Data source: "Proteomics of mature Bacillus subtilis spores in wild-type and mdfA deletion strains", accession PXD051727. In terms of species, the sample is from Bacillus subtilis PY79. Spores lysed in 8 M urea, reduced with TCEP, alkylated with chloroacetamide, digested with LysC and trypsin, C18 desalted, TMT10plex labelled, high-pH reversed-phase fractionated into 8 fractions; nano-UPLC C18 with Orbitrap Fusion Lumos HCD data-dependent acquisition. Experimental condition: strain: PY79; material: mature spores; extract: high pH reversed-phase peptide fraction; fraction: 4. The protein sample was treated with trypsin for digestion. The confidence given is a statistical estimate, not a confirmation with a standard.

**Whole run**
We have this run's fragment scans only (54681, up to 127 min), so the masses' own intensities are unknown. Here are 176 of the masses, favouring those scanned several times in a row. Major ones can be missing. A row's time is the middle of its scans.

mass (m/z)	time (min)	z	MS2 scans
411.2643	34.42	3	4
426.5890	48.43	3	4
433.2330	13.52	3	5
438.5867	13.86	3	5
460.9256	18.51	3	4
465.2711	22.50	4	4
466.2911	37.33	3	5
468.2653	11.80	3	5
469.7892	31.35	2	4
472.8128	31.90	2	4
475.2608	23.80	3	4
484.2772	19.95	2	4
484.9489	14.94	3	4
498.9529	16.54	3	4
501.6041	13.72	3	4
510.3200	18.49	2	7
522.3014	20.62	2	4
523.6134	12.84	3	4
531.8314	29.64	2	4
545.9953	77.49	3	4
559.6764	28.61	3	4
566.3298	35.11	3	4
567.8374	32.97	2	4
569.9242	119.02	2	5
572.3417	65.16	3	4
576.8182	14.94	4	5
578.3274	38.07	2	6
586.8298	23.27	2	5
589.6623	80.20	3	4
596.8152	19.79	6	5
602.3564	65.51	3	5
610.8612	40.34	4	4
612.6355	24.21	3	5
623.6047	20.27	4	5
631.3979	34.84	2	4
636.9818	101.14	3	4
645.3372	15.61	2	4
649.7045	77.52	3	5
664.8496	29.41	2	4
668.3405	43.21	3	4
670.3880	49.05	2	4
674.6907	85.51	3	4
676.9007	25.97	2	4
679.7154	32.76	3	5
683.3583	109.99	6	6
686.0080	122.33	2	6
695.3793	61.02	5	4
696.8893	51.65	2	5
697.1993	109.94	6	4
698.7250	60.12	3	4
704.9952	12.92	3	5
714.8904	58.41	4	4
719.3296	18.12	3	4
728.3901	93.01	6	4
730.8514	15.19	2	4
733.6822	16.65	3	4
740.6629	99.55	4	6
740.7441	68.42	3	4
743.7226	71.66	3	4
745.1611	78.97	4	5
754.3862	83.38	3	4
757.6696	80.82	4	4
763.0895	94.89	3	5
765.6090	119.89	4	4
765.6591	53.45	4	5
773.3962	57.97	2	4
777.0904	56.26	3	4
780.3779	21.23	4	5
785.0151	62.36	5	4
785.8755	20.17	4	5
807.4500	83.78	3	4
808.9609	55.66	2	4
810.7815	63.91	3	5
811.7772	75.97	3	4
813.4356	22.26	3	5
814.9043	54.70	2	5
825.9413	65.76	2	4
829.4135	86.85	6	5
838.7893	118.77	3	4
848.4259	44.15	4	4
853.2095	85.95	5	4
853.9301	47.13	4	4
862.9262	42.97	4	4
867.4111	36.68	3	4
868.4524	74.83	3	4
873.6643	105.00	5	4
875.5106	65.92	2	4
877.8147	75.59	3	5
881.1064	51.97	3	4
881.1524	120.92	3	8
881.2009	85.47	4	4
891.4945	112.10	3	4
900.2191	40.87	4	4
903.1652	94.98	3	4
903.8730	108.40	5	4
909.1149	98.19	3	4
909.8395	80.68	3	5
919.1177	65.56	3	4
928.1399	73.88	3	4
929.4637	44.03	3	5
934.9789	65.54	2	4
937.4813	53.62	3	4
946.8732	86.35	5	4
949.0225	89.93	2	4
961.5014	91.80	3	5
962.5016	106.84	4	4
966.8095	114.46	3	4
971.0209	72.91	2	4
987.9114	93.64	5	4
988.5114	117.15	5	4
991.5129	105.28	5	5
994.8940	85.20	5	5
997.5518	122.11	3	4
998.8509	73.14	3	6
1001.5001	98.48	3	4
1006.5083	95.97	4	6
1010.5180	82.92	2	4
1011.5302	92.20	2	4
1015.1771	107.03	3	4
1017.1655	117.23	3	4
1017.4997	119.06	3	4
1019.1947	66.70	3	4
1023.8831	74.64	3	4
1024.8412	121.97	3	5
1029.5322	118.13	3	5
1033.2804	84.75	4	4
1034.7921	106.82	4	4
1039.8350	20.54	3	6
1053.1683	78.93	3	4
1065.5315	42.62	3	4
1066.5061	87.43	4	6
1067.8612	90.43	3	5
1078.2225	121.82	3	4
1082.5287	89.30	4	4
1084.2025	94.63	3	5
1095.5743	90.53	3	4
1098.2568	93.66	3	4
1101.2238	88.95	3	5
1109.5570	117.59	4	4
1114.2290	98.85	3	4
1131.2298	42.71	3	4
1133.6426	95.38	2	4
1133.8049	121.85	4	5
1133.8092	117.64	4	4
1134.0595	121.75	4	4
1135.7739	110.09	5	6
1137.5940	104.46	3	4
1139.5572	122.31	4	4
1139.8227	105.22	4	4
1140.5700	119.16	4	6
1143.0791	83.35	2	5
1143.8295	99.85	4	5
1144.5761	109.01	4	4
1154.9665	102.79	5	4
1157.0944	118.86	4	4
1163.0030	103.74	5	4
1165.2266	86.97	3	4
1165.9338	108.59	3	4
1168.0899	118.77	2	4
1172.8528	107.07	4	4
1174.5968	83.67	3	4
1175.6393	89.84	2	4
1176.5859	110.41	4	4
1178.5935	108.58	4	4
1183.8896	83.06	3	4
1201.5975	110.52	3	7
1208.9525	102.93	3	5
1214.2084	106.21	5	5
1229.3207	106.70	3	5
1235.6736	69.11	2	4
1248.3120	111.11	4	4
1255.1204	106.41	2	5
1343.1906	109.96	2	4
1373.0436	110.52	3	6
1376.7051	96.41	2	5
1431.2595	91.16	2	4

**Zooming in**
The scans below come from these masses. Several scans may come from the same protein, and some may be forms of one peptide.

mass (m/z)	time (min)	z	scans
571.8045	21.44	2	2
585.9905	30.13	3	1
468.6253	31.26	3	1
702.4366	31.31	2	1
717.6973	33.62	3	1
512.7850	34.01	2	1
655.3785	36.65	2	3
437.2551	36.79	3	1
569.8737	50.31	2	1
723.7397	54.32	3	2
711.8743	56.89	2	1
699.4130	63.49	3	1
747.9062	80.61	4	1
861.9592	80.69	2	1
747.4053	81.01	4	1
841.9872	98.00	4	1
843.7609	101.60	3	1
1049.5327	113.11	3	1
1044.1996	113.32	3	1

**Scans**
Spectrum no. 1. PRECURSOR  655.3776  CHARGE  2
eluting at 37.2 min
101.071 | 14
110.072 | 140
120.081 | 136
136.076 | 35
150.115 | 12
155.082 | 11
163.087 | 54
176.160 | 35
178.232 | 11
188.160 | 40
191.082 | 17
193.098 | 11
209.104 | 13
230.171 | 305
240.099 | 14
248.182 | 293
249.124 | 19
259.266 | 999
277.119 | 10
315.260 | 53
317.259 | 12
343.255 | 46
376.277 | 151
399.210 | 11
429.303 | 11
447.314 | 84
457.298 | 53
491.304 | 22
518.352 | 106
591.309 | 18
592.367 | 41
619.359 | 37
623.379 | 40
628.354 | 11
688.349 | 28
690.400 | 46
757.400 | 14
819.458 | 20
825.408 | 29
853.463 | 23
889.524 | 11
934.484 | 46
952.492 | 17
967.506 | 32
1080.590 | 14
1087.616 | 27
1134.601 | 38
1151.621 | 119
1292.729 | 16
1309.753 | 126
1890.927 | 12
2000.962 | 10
Assignment: (tmt)-LNYAQDK(tmt) - very strong, 99%
Source protein: Uncharacterized protein YmfJ (ymfJ, O31768)
Assigned peaks:
Imm-Q	101.071
Imm-Y	136.076
tag ion	230.171
a1	315.260
b1	343.255
y1	376.277
a2	429.303
b2	457.298
y2	491.304
a3	592.367
y3	619.359
y4	690.400
b5	819.458
y5	853.463
b6	934.484
y6	967.506
precursor	1309.753

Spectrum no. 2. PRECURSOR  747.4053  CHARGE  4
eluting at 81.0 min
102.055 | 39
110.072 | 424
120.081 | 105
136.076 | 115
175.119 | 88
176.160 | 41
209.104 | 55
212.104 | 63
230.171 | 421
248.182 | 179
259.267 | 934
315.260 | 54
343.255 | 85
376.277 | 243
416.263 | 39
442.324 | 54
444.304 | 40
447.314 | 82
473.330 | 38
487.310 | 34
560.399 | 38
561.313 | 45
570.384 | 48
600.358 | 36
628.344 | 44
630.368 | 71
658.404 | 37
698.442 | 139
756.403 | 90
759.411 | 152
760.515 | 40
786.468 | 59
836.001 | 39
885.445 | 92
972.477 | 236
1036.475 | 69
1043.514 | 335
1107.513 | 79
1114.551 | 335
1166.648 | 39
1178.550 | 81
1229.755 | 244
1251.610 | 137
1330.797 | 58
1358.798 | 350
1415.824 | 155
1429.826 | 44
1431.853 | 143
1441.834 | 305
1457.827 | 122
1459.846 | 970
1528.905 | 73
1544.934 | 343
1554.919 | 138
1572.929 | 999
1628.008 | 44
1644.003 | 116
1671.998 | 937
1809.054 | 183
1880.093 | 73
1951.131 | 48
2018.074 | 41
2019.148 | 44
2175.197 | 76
Assignment: (tmt)-LTGEELK(tmt)ETIVHAASEQM(ox)EQLR - very strong, 99%
Source protein: Uncharacterized metallophosphoesterase YunD (yunD, O32133)
Assigned peaks:
Imm-E	102.055
Imm-H	110.072
y1	175.119
int. HA	209.104
tag ion	230.171
a1	315.260
b1	343.255
y3	416.263
b2	444.304
a3	473.330
int. K(tmt)E	487.310
y5-CH4SO	628.344
b4	630.368
y6-CH4SO	756.403
b5	759.411
y7-CH4SO	885.445
y8-CH4SO	972.477
y8	1036.475
y9-CH4SO	1043.514
y9	1107.513
y10-CH4SO	1114.551
y10	1178.550
b7	1229.755
y11-CH4SO	1251.610
a8	1330.797
b8	1358.798
a9	1431.853
b9-H2O	1441.834
b9	1459.846
a10	1544.934
b10-H2O	1554.919
b10	1572.929
a11	1644.003
b11	1671.998
b12	1809.054
b13	1880.093
b14	1951.131

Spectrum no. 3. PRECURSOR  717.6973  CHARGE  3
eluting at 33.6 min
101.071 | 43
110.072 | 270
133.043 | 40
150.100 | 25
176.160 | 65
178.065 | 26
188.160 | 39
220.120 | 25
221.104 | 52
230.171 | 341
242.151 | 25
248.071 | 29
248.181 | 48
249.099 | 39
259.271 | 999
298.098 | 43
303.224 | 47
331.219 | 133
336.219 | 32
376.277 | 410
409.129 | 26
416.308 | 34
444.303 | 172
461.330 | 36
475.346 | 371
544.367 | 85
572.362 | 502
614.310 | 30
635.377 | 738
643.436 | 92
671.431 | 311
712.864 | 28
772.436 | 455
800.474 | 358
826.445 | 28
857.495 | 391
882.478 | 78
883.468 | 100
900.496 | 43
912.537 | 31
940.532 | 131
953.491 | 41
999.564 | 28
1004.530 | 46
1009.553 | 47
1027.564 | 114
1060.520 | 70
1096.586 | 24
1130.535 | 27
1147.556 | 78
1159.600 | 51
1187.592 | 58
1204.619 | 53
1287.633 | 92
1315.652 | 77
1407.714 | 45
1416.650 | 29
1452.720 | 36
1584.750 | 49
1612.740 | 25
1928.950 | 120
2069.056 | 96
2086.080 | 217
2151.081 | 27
Assignment: (tmt)-TLQVEGM(ox)SC(cam)QHC(cam)VK(tmt) - very strong, 99%
Source protein: Copper chaperone CopZ (copZ, O32221)
Assigned peaks:
Imm-Q	101.071
Imm-H	110.072
Imm-C(cam)	133.043
tag ion	230.171
int. LQ	242.151
int. SC(cam)	248.071
int. HC(cam)	298.098
a1	303.224
b1	331.219
y1	376.277
a2	416.308
b2	444.303
y2	475.346
a3	544.367
b3	572.362
y3	635.377
a4	643.436
b4	671.431
y4	772.436
b5	800.474
b6	857.495
y5-NH3	883.468
y5	900.496
b7-CH4SO	940.532
b7	1004.530
b8-CH4SO	1027.564
y6	1060.520
y7-NH3	1130.535
y7	1147.556
b9-CH4SO	1187.592
b10-CH4SO	1315.652
b11-CH4SO	1452.720
b12-CH4SO	1612.740
precursor	2151.081

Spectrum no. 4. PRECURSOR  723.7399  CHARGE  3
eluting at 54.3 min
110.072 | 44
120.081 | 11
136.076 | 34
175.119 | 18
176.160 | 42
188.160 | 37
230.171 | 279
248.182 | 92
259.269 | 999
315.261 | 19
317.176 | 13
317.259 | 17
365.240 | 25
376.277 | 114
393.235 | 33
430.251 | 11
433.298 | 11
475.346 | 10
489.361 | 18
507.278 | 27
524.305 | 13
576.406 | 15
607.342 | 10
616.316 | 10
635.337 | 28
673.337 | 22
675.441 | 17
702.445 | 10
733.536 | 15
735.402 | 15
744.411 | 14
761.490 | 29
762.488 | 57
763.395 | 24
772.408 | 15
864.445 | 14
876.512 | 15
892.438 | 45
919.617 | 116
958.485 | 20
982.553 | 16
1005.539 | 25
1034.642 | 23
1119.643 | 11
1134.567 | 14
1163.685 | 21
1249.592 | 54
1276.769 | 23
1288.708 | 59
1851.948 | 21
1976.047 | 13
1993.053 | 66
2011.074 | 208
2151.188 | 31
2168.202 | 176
Assignment: (tmt)-YNQQELEDWK(tmt)K(tmt) as its M+1 isotope - very strong, 99%
Source protein: UPF0759 protein YunF (yunF, O32135)
Assigned peaks:
Imm-Y	136.076
tag ion	230.171
a1	365.240
y1	376.277
b1	393.235
b2	507.278
a3	607.342
b3	635.337
y2	733.536
a4	735.402
b4	763.395
a5	864.445
b5	892.438
y3	919.617
y4	1034.642
b7	1134.567
y5	1163.685
b8	1249.592
y6	1276.769
precursor	2168.202

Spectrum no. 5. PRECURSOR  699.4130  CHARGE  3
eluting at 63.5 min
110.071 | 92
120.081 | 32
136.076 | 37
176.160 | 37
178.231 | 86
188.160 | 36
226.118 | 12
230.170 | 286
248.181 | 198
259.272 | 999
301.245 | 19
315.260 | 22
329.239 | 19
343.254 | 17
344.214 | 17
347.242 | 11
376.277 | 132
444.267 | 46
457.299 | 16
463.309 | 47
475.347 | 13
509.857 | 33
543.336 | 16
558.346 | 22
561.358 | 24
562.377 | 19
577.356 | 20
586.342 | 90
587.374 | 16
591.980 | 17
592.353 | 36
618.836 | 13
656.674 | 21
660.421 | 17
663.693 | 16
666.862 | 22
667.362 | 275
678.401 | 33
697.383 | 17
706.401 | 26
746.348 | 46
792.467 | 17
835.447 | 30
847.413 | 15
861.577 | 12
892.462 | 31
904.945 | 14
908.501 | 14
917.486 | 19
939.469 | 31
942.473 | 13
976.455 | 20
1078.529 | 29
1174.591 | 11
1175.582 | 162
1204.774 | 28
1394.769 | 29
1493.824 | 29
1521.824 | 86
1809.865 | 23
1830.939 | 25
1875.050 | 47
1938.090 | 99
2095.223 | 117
Assignment: (tmt)-VDVSFDADK(tmt)VSVK(tmt) - strong, 90%
Source protein: Copper chaperone CopZ (copZ, O32221)
Assigned peaks:
Imm-F	120.081
tag ion	230.170
a1	301.245
b1	329.239
y1	376.277
b2	444.267
y2	475.347
y5^2	509.857
b3	543.336
y3	562.377
b6	892.462
b8	1078.529
y7	1204.774

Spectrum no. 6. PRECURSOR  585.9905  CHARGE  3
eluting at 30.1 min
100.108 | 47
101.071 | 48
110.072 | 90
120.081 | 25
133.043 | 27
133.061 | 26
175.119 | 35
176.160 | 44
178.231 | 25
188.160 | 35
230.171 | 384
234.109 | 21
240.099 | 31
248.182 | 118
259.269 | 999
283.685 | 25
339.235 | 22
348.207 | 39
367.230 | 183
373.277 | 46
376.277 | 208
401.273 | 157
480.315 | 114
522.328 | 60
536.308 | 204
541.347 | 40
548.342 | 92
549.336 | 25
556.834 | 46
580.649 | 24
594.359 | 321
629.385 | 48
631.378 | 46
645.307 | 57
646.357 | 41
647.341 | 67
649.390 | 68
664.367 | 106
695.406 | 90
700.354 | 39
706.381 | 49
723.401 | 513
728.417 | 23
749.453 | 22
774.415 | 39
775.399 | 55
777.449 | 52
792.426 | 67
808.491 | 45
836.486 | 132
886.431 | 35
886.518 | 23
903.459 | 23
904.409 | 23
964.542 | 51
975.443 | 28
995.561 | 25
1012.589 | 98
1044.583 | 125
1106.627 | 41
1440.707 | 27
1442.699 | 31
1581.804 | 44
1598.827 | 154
Assignment: (tmt)-HLNELQQQC(cam)K(tmt) - very strong, 99%
Source protein: UPF0759 protein YunF (yunF, O32135)
Assigned peaks:
Imm-Q	101.071
Imm-H	110.072
Imm-C(cam)	133.043
tag ion	230.171
a1	339.235
b1	367.230
y1	376.277
b2	480.315
y2	536.308
b3	594.359
y3-H2O	646.357
y3-NH3	647.341
y3	664.367
a4	695.406
b4-NH3	706.381
b4	723.401
y4-H2O	774.415
y4-NH3	775.399
y4	792.426
a5	808.491
b5	836.486
y5-NH3	903.459
b6	964.542

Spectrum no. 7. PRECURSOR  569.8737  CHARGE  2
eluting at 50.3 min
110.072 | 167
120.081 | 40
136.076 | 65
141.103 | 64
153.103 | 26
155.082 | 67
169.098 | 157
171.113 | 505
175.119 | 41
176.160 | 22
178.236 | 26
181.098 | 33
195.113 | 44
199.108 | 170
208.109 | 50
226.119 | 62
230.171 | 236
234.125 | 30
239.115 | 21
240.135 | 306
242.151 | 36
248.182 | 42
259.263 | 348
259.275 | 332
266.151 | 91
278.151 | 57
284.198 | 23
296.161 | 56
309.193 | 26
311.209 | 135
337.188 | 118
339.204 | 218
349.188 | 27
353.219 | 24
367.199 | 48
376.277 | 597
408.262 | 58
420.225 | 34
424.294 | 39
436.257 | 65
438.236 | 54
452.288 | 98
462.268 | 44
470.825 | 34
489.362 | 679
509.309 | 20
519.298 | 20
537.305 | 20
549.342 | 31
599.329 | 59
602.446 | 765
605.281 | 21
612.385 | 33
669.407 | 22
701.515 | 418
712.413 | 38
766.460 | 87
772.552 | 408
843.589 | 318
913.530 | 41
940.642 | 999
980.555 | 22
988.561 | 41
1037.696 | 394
Assignment: TPPAAVLLK(tmt) - very strong, 99%
Source protein: Large ribosomal subunit protein uL11 (rplK, Q06796)
Assigned peaks:
int. PA-CO	141.103
int. PA	169.098
a2	171.113
b2-H2O	181.098
int. PP	195.113
b2	199.108
tag ion	230.171
int. PAA	240.135
int. AAV	242.151
int. PPA	266.151
b3-H2O	278.151
int. AVL	284.198
b3	296.161
int. PPAA	337.188
a4	339.204
b4-H2O	349.188
b4	367.199
y1	376.277
b5-H2O	420.225
int. PPAAV	436.257
b5	438.236
int. PAAVL	452.288
y7^2	470.825
y2	489.362
a6	509.309
b6-H2O	519.298
b6	537.305
int. PPAAVL	549.342
y3	602.446
y4	701.515
y5	772.552
y6	843.589
y7	940.642
y8	1037.696

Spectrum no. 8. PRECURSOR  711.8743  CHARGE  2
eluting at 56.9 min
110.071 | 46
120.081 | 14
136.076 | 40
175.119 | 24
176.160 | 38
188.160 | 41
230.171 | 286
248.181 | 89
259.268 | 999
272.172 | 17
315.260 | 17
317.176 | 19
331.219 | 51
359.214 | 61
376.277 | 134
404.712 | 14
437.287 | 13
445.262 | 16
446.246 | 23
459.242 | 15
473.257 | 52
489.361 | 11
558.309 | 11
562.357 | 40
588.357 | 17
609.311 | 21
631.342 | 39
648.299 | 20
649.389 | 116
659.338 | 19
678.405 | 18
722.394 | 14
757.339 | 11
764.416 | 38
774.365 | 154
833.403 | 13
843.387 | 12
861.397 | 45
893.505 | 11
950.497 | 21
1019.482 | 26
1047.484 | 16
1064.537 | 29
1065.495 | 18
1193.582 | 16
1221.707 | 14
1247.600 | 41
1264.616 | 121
Assignment: (tmt)-ENWDSWK(tmt) - very strong, 99%
Source protein: Uncharacterized protein YmfJ (ymfJ, O31768)
Assigned peaks:
tag ion	230.171
a1	331.219
b1	359.214
y1	376.277
a2	445.262
b2	473.257
y2	562.357
a3	631.342
y3	649.389
b3	659.338
b4-NH3	757.339
y4	764.416
b4	774.365
a5	833.403
b5-H2O	843.387
b5	861.397
y5	950.497
a6	1019.482
b6	1047.484
y6	1064.537

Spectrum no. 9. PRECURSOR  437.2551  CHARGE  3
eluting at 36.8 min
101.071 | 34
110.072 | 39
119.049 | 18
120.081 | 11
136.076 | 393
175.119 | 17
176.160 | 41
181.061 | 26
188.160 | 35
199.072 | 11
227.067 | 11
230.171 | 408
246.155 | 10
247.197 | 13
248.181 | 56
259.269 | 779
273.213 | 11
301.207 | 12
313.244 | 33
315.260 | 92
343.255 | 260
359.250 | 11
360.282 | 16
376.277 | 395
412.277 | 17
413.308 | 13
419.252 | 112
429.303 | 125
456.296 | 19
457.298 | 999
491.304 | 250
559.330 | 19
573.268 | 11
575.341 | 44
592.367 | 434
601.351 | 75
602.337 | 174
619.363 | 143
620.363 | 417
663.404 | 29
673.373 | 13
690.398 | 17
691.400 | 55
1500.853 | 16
Same neutral mass as scan 1, at another charge and at about the same time. Shared peaks include scan 1's b1, b2, y1, y2, y3 and y4.
Assignment: (tmt)-LNYAQDK(tmt) - very strong, 99%
Source protein: Uncharacterized protein YmfJ (ymfJ, O31768)
Assigned peaks:
Imm-Q	101.071
Imm-Y	136.076
tag ion	230.171
y2^2	246.155
a1	315.260
b1	343.255
y1-NH3	359.250
y1	376.277
a2	429.303
b2	457.298
y2	491.304
a3	592.367
y3-H2O	601.351
y3-NH3	602.337
y3	619.363
b3	620.363
a4	663.404
y4-NH3	673.373
y4	690.398
b4	691.400

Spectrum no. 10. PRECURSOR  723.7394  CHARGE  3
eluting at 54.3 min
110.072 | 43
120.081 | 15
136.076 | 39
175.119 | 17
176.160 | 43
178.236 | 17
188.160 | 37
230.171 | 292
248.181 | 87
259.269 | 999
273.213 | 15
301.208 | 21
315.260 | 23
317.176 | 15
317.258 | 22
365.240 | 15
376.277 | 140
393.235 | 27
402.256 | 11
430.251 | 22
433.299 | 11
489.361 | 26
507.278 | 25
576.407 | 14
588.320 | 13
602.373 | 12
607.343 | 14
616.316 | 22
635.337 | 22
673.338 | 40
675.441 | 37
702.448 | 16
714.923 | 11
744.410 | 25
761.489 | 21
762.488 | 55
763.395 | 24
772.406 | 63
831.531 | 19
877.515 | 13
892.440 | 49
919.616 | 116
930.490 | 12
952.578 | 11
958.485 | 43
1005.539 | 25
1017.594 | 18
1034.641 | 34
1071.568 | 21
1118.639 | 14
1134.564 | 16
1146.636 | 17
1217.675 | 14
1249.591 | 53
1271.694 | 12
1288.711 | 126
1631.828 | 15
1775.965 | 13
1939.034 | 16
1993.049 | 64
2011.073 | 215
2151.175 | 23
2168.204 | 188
Assignment: (tmt)-YNQQELEDWK(tmt)K(tmt) as its M+1 isotope - very strong, 99%
Source protein: UPF0759 protein YunF (yunF, O32135)
Assigned peaks:
Imm-Y	136.076
tag ion	230.171
a1	365.240
y1	376.277
b1	393.235
b2	507.278
a3	607.343
b3	635.337
b4	763.395
b5	892.440
y3	919.616
y4	1034.641
b7	1134.564
b8	1249.591
y10	1775.965
precursor	2168.204

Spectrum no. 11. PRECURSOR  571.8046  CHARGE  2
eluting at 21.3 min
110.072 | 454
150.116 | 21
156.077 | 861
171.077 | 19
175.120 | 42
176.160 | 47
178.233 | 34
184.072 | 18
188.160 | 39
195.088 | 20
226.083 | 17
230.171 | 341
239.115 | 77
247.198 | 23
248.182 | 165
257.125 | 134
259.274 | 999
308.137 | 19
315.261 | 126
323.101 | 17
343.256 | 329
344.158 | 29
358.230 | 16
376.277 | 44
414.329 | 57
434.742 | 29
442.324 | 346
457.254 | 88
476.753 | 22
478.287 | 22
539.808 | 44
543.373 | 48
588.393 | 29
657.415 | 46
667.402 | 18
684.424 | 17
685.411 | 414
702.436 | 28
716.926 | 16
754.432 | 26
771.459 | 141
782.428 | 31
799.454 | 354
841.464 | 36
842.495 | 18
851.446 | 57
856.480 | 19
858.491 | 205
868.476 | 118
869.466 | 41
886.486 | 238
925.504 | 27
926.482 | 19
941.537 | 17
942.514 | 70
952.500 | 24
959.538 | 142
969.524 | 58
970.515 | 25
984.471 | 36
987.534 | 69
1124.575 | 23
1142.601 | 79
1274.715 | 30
Assignment: (tmt)-LVENNSTH - very strong, 99%
Source protein: Uncharacterized protein YmfJ (ymfJ, O31768)
Assigned peaks:
Imm-H	110.072
y1	156.077
tag ion	230.171
y2-H2O	239.115
y2	257.125
a1	315.261
b1	343.256
y3	344.158
a2	414.329
b2	442.324
a3	543.373
a4	657.415
b4-H2O	667.402
b4	685.411
a5	771.459
b5-NH3	782.428
b5	799.454
a6	858.491
b6-H2O	868.476
b6-NH3	869.466
b6	886.486
a7	959.538
b7-H2O	969.524
b7-NH3	970.515
b7	987.534
precursor	1142.601

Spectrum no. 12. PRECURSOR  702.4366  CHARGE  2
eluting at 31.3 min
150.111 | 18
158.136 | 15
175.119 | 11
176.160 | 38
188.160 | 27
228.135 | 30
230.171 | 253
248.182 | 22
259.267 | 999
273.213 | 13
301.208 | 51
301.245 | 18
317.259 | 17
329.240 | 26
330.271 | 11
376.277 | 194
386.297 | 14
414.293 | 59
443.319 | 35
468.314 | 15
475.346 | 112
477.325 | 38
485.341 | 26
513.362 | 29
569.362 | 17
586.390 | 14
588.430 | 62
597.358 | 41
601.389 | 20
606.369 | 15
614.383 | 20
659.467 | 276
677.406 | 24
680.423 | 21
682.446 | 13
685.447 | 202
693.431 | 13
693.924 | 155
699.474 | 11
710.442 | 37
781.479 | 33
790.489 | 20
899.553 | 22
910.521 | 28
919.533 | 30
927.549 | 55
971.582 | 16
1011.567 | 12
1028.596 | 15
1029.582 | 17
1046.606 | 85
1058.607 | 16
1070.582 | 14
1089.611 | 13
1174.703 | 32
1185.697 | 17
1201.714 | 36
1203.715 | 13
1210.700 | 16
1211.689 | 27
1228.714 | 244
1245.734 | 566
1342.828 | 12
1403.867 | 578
Assignment: (tmt)-VREIAETK(tmt) - very strong, 99%
Source protein: Large ribosomal subunit protein uL11 (rplK, Q06796)
Assigned peaks:
tag ion	230.171
a1	301.245
b1	329.240
y1	376.277
b2-NH3	468.314
y2	477.325
b2	485.341
a3	586.390
b3-NH3	597.358
y3	606.369
b3	614.383
y4	677.406
precursor-H2O^2	693.431
precursor-NH3^2	693.924
b4-NH3	710.442
b5-NH3	781.479
y5	790.489
a6	899.553
b6-NH3	910.521
y6	919.533
b6	927.549
b7-NH3	1011.567
b7	1028.596
y7-NH3	1058.607
precursor	1403.867

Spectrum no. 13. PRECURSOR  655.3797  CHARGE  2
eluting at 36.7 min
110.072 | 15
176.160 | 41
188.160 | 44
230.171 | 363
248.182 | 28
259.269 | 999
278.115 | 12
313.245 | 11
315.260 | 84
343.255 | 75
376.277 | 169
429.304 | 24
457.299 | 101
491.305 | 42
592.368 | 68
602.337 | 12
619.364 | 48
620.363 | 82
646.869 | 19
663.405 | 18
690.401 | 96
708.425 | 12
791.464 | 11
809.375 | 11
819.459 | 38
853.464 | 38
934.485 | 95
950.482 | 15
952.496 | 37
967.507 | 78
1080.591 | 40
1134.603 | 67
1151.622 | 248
Same neutral mass as scan 9, at another charge and at about the same time. Shared peaks include scan 9's b1, b2, b3, y1, y2, y3 and y4.
Assignment: (tmt)-LNYAQDK(tmt) - very strong, 99%
Source protein: Uncharacterized protein YmfJ (ymfJ, O31768)
Assigned peaks:
tag ion	230.171
a1	315.260
b1	343.255
y1	376.277
a2	429.304
b2	457.299
y2	491.305
a3	592.368
y3-NH3	602.337
y3	619.364
b3	620.363
precursor-NH3^2	646.869
y4	690.401
a5	791.464
b5	819.459
y5	853.464
b6	934.485
y6-NH3	950.482
y6	967.507

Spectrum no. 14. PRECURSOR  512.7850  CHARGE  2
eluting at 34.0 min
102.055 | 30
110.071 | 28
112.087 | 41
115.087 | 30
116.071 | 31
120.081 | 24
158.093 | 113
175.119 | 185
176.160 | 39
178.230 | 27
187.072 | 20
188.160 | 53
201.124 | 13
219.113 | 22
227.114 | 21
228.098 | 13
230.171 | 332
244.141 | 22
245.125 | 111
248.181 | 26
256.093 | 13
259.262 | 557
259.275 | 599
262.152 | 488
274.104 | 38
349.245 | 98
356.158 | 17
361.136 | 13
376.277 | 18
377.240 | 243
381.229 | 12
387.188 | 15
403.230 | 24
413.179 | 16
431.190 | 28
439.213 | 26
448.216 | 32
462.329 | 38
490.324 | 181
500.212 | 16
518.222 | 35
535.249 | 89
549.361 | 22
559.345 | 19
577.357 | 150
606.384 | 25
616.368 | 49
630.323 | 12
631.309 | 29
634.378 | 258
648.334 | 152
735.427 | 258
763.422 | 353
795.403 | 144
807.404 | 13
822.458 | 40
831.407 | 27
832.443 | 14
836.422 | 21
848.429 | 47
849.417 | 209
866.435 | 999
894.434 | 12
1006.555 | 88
Assignment: (tmt)-FLSGESR - very strong, 99%
Source protein: Probable siderophore-binding lipoprotein YfiY (yfiY, O31567)
Assigned peaks:
Imm-E	102.055
Imm-R-NH3	112.087
Imm-F	120.081
y1-NH3	158.093
y1	175.119
int. GE	187.072
int. LS	201.124
tag ion	230.171
y2-H2O	244.141
y2-NH3	245.125
int. SGE-H2O	256.093
y2	262.152
int. SGE	274.104
a1	349.245
int. SGES	361.136
b1	377.240
int. LSGE	387.188
y4-NH3	431.190
y4	448.216
a2	462.329
b2	490.324
y5-NH3	518.222
y5	535.249
a3	549.361
b3-H2O	559.345
b3	577.357
a4	606.384
b4-H2O	616.368
y6-H2O	630.323
y6-NH3	631.309
b4	634.378
y6	648.334
a5	735.427
b5	763.422
b6-H2O	832.443

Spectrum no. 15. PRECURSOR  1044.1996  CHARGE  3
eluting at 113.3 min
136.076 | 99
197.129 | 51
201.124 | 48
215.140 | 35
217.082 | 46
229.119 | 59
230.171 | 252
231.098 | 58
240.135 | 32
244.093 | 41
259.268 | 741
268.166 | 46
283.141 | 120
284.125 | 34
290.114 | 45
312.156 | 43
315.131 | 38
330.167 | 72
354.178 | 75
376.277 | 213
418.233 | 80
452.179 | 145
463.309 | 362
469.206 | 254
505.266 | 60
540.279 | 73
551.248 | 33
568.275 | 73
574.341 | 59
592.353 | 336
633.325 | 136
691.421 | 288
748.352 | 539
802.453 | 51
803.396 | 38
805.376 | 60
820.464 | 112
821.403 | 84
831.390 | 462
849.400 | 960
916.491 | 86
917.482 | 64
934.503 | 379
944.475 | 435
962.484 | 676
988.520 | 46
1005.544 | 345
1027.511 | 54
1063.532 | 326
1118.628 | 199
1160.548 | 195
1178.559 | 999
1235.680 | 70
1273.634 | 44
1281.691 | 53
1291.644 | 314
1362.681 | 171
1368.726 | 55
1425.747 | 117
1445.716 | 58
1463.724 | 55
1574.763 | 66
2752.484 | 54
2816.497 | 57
Assignment: (tmt)-GMSQDTITDLATEIGSYLANEVESK(tmt) - very strong, 99%
Source protein: Uncharacterized protein YmfJ (ymfJ, O31768)
Assigned peaks:
Imm-Y	136.076
int. TI-H2O	197.129
int. DL-CO	201.124
int. TI	215.140
int. DT	217.082
int. DL	229.119
tag ion	230.171
int. TE	231.098
int. QD	244.093
int. DTI-H2O	312.156
int. ANE	315.131
int. DTI	330.167
y1	376.277
b2	418.233
y2	463.309
b3	505.266
y3-H2O	574.341
y3	592.353
b4	633.325
y4	691.421
b5	748.352
y5-H2O	802.453
y5	820.464
a6	821.403
b6-H2O	831.390
b6	849.400
y6-H2O	916.491
y6-NH3	917.482
y6	934.503
b7-H2O	944.475
b7	962.484
y7-NH3	988.520
y7	1005.544
b8	1063.532
y8	1118.628
b9-H2O	1160.548
b9	1178.559
b10-H2O	1273.634
y9	1281.691
b10	1291.644
b11	1362.681
y10	1368.726
y11	1425.747
b12-H2O	1445.716
b12	1463.724
b13-H2O	1574.763

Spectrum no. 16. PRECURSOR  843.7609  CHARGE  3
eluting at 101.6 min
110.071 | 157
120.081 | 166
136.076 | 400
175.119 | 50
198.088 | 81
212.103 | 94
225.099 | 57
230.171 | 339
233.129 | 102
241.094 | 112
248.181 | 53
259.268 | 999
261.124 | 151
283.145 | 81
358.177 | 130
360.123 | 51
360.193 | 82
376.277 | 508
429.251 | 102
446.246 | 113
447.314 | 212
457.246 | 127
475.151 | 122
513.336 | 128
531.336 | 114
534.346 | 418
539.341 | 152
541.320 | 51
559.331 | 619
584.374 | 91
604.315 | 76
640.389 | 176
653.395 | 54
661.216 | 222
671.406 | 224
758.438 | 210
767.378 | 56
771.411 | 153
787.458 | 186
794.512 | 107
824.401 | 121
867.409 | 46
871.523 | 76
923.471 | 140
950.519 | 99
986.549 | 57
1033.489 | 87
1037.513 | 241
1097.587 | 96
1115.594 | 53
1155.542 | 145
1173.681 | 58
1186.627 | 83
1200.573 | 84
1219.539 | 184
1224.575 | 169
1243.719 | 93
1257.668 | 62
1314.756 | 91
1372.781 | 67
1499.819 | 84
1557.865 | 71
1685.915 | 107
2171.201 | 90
Assignment: (tmt)-ESIPDM(ox)DADVLFYFTYK(tmt) as its M+1 isotope - very strong, 99%
Source protein: Probable siderophore-binding lipoprotein YfiY (yfiY, O31567)
Assigned peaks:
Imm-F	120.081
Imm-Y	136.076
tag ion	230.171
int. PDM(ox)	360.123
y1	376.277
b2	446.246
int. PDM(ox)D	475.151
a3	531.336
y2	539.341
b3-H2O	541.320
b3	559.331
y3	640.389
int. PDM(ox)DAD	661.216
b5	771.411
y4	787.458
y5	950.519
y6	1097.587
b9-CH4SO	1155.542
b9	1219.539

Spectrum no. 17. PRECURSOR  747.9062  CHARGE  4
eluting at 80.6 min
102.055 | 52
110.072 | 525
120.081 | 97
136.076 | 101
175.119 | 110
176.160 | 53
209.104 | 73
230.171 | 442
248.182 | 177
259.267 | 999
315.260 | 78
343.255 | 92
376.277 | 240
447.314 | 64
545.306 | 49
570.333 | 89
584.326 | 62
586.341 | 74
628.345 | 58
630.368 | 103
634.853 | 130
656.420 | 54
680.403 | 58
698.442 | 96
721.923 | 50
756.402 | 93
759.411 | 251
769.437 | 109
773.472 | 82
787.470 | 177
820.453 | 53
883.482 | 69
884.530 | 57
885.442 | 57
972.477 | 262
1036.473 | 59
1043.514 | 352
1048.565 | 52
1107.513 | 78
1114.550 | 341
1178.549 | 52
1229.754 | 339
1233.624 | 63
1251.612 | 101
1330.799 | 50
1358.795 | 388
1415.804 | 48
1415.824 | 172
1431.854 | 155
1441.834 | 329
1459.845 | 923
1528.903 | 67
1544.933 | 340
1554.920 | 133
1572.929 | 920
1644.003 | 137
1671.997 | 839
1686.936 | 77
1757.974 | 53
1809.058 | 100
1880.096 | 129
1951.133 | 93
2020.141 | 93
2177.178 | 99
Assignment: (tmt)-LTGEELK(tmt)ETIVHAASEQM(ox)EQLR as its M+2 isotope - very strong, 99%
Source protein: Uncharacterized metallophosphoesterase YunD (yunD, O32133)
Assigned peaks:
Imm-E	102.055
Imm-H	110.072
y1	175.119
int. HA	209.104
tag ion	230.171
a1	315.260
b1	343.255
y4	545.306
y5-CH4SO	628.345
b4	630.368
y6-CH4SO	756.402
b5	759.411
y7-CH4SO	885.442
y8-CH4SO	972.477
y8	1036.473
y9-CH4SO	1043.514
y9	1107.513
y10-CH4SO	1114.550
y10	1178.549
b7	1229.754
y11-CH4SO	1251.612
a8	1330.799
b8	1358.795
a9	1431.854
b9-H2O	1441.834
b9	1459.845
a10	1544.933
b10-H2O	1554.920
b10	1572.929
a11	1644.003
b11	1671.997
b12	1809.058
b13	1880.096
b14	1951.133
b15-H2O	2020.141

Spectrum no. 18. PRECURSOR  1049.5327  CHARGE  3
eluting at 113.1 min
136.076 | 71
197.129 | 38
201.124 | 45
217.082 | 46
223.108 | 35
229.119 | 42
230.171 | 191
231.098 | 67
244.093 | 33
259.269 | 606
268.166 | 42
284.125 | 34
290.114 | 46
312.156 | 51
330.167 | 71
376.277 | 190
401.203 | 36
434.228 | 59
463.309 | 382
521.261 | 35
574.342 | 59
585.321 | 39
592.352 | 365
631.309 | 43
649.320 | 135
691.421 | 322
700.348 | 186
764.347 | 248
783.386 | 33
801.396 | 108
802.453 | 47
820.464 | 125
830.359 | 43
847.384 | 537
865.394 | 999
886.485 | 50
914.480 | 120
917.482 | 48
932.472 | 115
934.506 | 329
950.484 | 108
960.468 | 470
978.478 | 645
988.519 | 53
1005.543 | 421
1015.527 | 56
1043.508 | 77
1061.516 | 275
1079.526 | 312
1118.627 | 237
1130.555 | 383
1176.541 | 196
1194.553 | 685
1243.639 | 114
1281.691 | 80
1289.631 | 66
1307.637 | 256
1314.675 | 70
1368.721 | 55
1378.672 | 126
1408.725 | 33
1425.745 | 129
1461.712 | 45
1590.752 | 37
Against scan 15, the neutral mass is about 16.00 Da heavier. Shared peaks include scan 15's y4, y5, y6, y7, y8, y9, y10 and y11. Moved by the same mass: scan 15's b2 to 434.228, b3 to 521.261, b4 to 649.320, b5 to 764.347, b6 to 865.394.
Assignment: (tmt)-GM(ox)SQDTITDLATEIGSYLANEVESK(tmt) - very strong, 99%
Source protein: Uncharacterized protein YmfJ (ymfJ, O31768)
Assigned peaks:
Imm-Y	136.076
int. DL-CO	201.124
int. DT	217.082
int. DL	229.119
tag ion	230.171
int. TE	231.098
int. QD	244.093
int. DTI-H2O	312.156
int. DTI	330.167
y1	376.277
int. TDLA	401.203
b2	434.228
y2	463.309
b3	521.261
y3-H2O	574.342
b4-CH4SO	585.321
y3	592.352
b4-H2O	631.309
b4	649.320
y4	691.421
b5-CH4SO	700.348
b5	764.347
b6-CH4SO	801.396
y5-H2O	802.453
y5	820.464
b6-H2O	847.384
b6	865.394
b7-CH4SO	914.480
y6-NH3	917.482
y6	934.506
a7	950.484
b7-H2O	960.468
b7	978.478
y7-NH3	988.519
y7	1005.543
b8-CH4SO	1015.527
b8-H2O	1061.516
b8	1079.526
y8	1118.627
b9-CH4SO	1130.555
b9-H2O	1176.541
b9	1194.553
b10-CH4SO	1243.639
y9	1281.691
b10-H2O	1289.631
b10	1307.637
b11-CH4SO	1314.675
y10	1368.721
b11	1378.672
y11-NH3	1408.725
y11	1425.745
b12-H2O	1461.712
b13-H2O	1590.752

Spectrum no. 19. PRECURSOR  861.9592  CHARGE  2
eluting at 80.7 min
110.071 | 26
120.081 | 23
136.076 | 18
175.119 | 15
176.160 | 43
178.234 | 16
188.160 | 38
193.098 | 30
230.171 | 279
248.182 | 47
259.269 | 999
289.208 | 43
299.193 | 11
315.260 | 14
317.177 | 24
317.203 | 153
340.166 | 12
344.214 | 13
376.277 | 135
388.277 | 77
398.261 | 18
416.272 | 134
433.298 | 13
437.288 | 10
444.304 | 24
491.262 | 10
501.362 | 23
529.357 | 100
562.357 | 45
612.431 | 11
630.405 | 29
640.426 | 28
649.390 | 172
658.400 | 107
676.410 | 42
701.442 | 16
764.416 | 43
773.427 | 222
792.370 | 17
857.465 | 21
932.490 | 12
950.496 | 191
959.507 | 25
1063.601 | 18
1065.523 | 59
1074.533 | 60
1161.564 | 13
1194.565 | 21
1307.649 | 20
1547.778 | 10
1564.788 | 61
Compared with scan 8, the neutral mass is about 300.17 Da heavier. The peaks in common include that scan's y1, y2, y3, y4 and y5. Shifted by that mass: scan 8's b2 to 773.427 (b5 here), b3 to 959.507 (b6 here), b4 to 1074.533 (b7 here), b5 to 1161.564 (b8 here).
Assignment: (tmt)-SVLEN(deam)WDSWK(tmt) - very strong, 99%
Source protein: Uncharacterized protein YmfJ (ymfJ, O31768)
Assigned peaks:
tag ion	230.171
a1	289.208
b1	317.203
y1	376.277
a2	388.277
b2-H2O	398.261
b2	416.272
a3	501.362
b3	529.357
y2	562.357
a4	630.405
y3	649.390
b4	658.400
y4	764.416
b5	773.427
y5-H2O	932.490
y5	950.496
b6	959.507
y6	1065.523
b7	1074.533
b8	1161.564
y7	1194.565
y8	1307.649

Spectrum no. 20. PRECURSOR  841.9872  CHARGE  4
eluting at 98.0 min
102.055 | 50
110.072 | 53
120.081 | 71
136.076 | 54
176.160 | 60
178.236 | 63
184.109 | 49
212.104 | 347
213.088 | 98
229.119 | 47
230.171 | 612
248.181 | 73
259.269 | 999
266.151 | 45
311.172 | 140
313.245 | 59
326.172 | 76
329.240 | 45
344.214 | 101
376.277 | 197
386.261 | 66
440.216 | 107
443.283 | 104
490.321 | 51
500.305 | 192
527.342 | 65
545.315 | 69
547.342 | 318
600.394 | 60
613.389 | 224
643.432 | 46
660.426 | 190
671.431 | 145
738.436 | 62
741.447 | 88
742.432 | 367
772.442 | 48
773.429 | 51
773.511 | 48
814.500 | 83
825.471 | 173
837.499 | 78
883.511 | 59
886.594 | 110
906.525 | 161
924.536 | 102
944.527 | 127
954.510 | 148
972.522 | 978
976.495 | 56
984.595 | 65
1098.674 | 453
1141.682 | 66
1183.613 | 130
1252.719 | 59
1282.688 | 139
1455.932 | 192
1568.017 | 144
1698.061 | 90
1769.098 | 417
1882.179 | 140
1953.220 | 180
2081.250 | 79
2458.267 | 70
Assignment: (tmt)-NVGLETEPNVEAIAELK(tmt)PDLIIGNK(tmt) as its M+1 isotope - very strong, 99%
Source protein: Probable siderophore-binding lipoprotein YfiY (yfiY, O31567)
Assigned peaks:
Imm-E	102.055
int. PN-CO	184.109
int. PN	212.104
int. PD	213.088
int. VE	229.119
tag ion	230.171
int. PNV	311.172
int. PDL	326.172
b1	344.214
y1	376.277
int. EPNV	440.216
b2	443.283
y2	490.321
b3	500.305
y3	547.342
int. ELK(tmt)	600.394
b4	613.389
y4	660.426
int. AELK(tmt)	671.431
b5	742.432
y5	773.511
b6-H2O	825.471
y6	886.594
a7	944.527
b7-H2O	954.510
b7	972.522
y7-NH3	984.595
y8	1098.674
b9	1183.613
y19-NH3^2	1252.719
b10	1282.688
y9	1455.932
y11	1698.061
y12	1769.098
y13	1882.179
y14	1953.220

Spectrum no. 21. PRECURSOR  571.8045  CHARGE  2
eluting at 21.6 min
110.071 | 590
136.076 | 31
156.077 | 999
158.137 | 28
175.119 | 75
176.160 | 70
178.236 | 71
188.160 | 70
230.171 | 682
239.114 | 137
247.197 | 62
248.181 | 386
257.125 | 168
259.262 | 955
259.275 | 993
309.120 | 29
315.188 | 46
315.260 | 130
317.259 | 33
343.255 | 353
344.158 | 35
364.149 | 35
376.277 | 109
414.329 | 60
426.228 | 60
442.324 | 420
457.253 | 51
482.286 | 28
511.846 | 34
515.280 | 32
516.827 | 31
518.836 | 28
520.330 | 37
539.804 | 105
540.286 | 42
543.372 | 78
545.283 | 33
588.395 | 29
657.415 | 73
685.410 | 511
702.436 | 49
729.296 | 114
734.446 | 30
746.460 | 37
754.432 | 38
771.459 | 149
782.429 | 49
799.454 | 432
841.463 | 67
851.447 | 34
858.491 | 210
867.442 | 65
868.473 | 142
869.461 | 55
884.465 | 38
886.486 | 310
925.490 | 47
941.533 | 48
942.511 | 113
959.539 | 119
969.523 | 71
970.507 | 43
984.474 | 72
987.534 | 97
The same precursor as scan 11 and at about the same time. The peaks in common include scan 11's b2, b4, b5, b6, b7, y1, y2 and y3.
Assignment: (tmt)-LVENNSTH - very strong, 99%
Source protein: Uncharacterized protein YmfJ (ymfJ, O31768)
Assigned peaks:
Imm-H	110.071
y1	156.077
tag ion	230.171
y2-H2O	239.114
y2	257.125
a1	315.260
b1	343.255
y3	344.158
a2	414.329
b2	442.324
a3	543.372
a4	657.415
b4	685.410
a5	771.459
b5-NH3	782.429
b5	799.454
a6	858.491
b6-H2O	868.473
b6-NH3	869.461
b6	886.486
a7	959.539
b7-H2O	969.523
b7-NH3	970.507
b7	987.534

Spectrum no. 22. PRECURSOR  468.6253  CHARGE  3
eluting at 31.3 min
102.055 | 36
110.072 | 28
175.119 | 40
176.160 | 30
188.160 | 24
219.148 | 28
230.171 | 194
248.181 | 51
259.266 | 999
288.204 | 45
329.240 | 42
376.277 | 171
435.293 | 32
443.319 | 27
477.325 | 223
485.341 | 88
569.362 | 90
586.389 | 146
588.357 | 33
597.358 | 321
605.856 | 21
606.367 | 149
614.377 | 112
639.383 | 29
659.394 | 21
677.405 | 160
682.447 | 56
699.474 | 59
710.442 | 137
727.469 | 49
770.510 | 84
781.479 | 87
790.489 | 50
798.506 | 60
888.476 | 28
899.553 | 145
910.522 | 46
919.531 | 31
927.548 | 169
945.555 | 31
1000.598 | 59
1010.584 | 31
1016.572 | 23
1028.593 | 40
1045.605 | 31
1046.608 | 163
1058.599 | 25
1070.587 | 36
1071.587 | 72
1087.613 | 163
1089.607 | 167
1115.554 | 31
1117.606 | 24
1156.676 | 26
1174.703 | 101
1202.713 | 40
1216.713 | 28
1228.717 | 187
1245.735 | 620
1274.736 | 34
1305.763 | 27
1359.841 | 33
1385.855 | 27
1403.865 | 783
The same neutral mass as scan 12, at another charge and at about the same time. The peaks in common include scan 12's b6, b7, y1, y2, y3, y4, y5 and y6.
Assignment: (tmt)-VREIAETK(tmt) - very strong, 99%
Source protein: Large ribosomal subunit protein uL11 (rplK, Q06796)
Assigned peaks:
Imm-E	102.055
tag ion	230.171
b1	329.240
y1	376.277
y2	477.325
b2	485.341
a3	586.389
y3-H2O	588.357
b3-NH3	597.358
y3	606.367
y4-H2O	659.394
y4	677.405
a4	699.474
b4-NH3	710.442
b4	727.469
a5	770.510
b5-NH3	781.479
y5	790.489
b5	798.506
a6	899.553
b6-NH3	910.522
y6	919.531
b6	927.548
a7	1000.598
b7-H2O	1010.584
b7	1028.593
y7-NH3	1058.599
precursor	1403.865

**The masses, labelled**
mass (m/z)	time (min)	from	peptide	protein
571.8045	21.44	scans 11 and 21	(tmt)-LVENNSTH	ymfJ
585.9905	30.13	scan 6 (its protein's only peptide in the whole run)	(tmt)-HLNELQQQC(cam)K(tmt)	yunF (rests on one peptide)
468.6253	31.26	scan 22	(tmt)-VREIAETK(tmt)	rplK
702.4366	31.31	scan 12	(tmt)-VREIAETK(tmt)	rplK
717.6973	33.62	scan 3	(tmt)-TLQVEGM(ox)SC(cam)QHC(cam)VK(tmt)	copZ
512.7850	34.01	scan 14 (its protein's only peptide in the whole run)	(tmt)-FLSGESR	yfiY (rests on one peptide)
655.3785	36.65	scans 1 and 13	(tmt)-LNYAQDK(tmt)	ymfJ
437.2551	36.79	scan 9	(tmt)-LNYAQDK(tmt)	ymfJ
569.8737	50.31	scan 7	TPPAAVLLK(tmt)	rplK
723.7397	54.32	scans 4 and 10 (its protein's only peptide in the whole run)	(tmt)-YNQQELEDWK(tmt)K(tmt) as its M+1 isotope	yunF (rests on one peptide)
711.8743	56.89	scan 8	(tmt)-ENWDSWK(tmt)	ymfJ
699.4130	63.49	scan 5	(tmt)-VDVSFDADK(tmt)VSVK(tmt)	copZ
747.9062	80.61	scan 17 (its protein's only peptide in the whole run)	(tmt)-LTGEELK(tmt)ETIVHAASEQM(ox)EQLR as its M+2 isotope	yunD (rests on one peptide)
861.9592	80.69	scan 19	(tmt)-SVLEN(deam)WDSWK(tmt)	ymfJ
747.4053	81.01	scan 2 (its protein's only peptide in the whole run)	(tmt)-LTGEELK(tmt)ETIVHAASEQM(ox)EQLR	yunD (rests on one peptide)
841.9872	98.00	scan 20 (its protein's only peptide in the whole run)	(tmt)-NVGLETEPNVEAIAELK(tmt)PDLIIGNK(tmt) as its M+1 isotope	yfiY (rests on one peptide)
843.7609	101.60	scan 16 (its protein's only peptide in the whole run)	(tmt)-ESIPDM(ox)DADVLFYFTYK(tmt) as its M+1 isotope	yfiY (rests on one peptide)
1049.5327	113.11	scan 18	(tmt)-GM(ox)SQDTITDLATEIGSYLANEVESK(tmt)	ymfJ
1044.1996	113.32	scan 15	(tmt)-GMSQDTITDLATEIGSYLANEVESK(tmt)	ymfJ

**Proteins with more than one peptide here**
- Scans 1, 8, 9, 11, 13, 15, 18, 19 and 21: 5 peptides of Uncharacterized protein YmfJ (ymfJ, O31768). These scans cover residues 2-11, 18-49 and 78-85 of its 85 residues.
- Scans 3 and 5: 2 peptides of Copper chaperone CopZ (copZ, O32221). These scans cover residues 5-18 and 42-54 of its 69 residues.
- Scans 4, 6 and 10: 2 peptides of UPF0759 protein YunF (yunF, O32135). These scans cover residues 222-242 of its 282 residues.
- Scans 7, 12 and 22: 2 peptides of Large ribosomal subunit protein uL11 (rplK, Q06796). These scans cover residues 72-80 and 105-112 of its 141 residues.
- Scans 14, 16 and 20: 3 peptides of Probable siderophore-binding lipoprotein YfiY (yfiY, O31567). These scans cover residues 100-124, 198-204 and 246-262 of its 325 residues.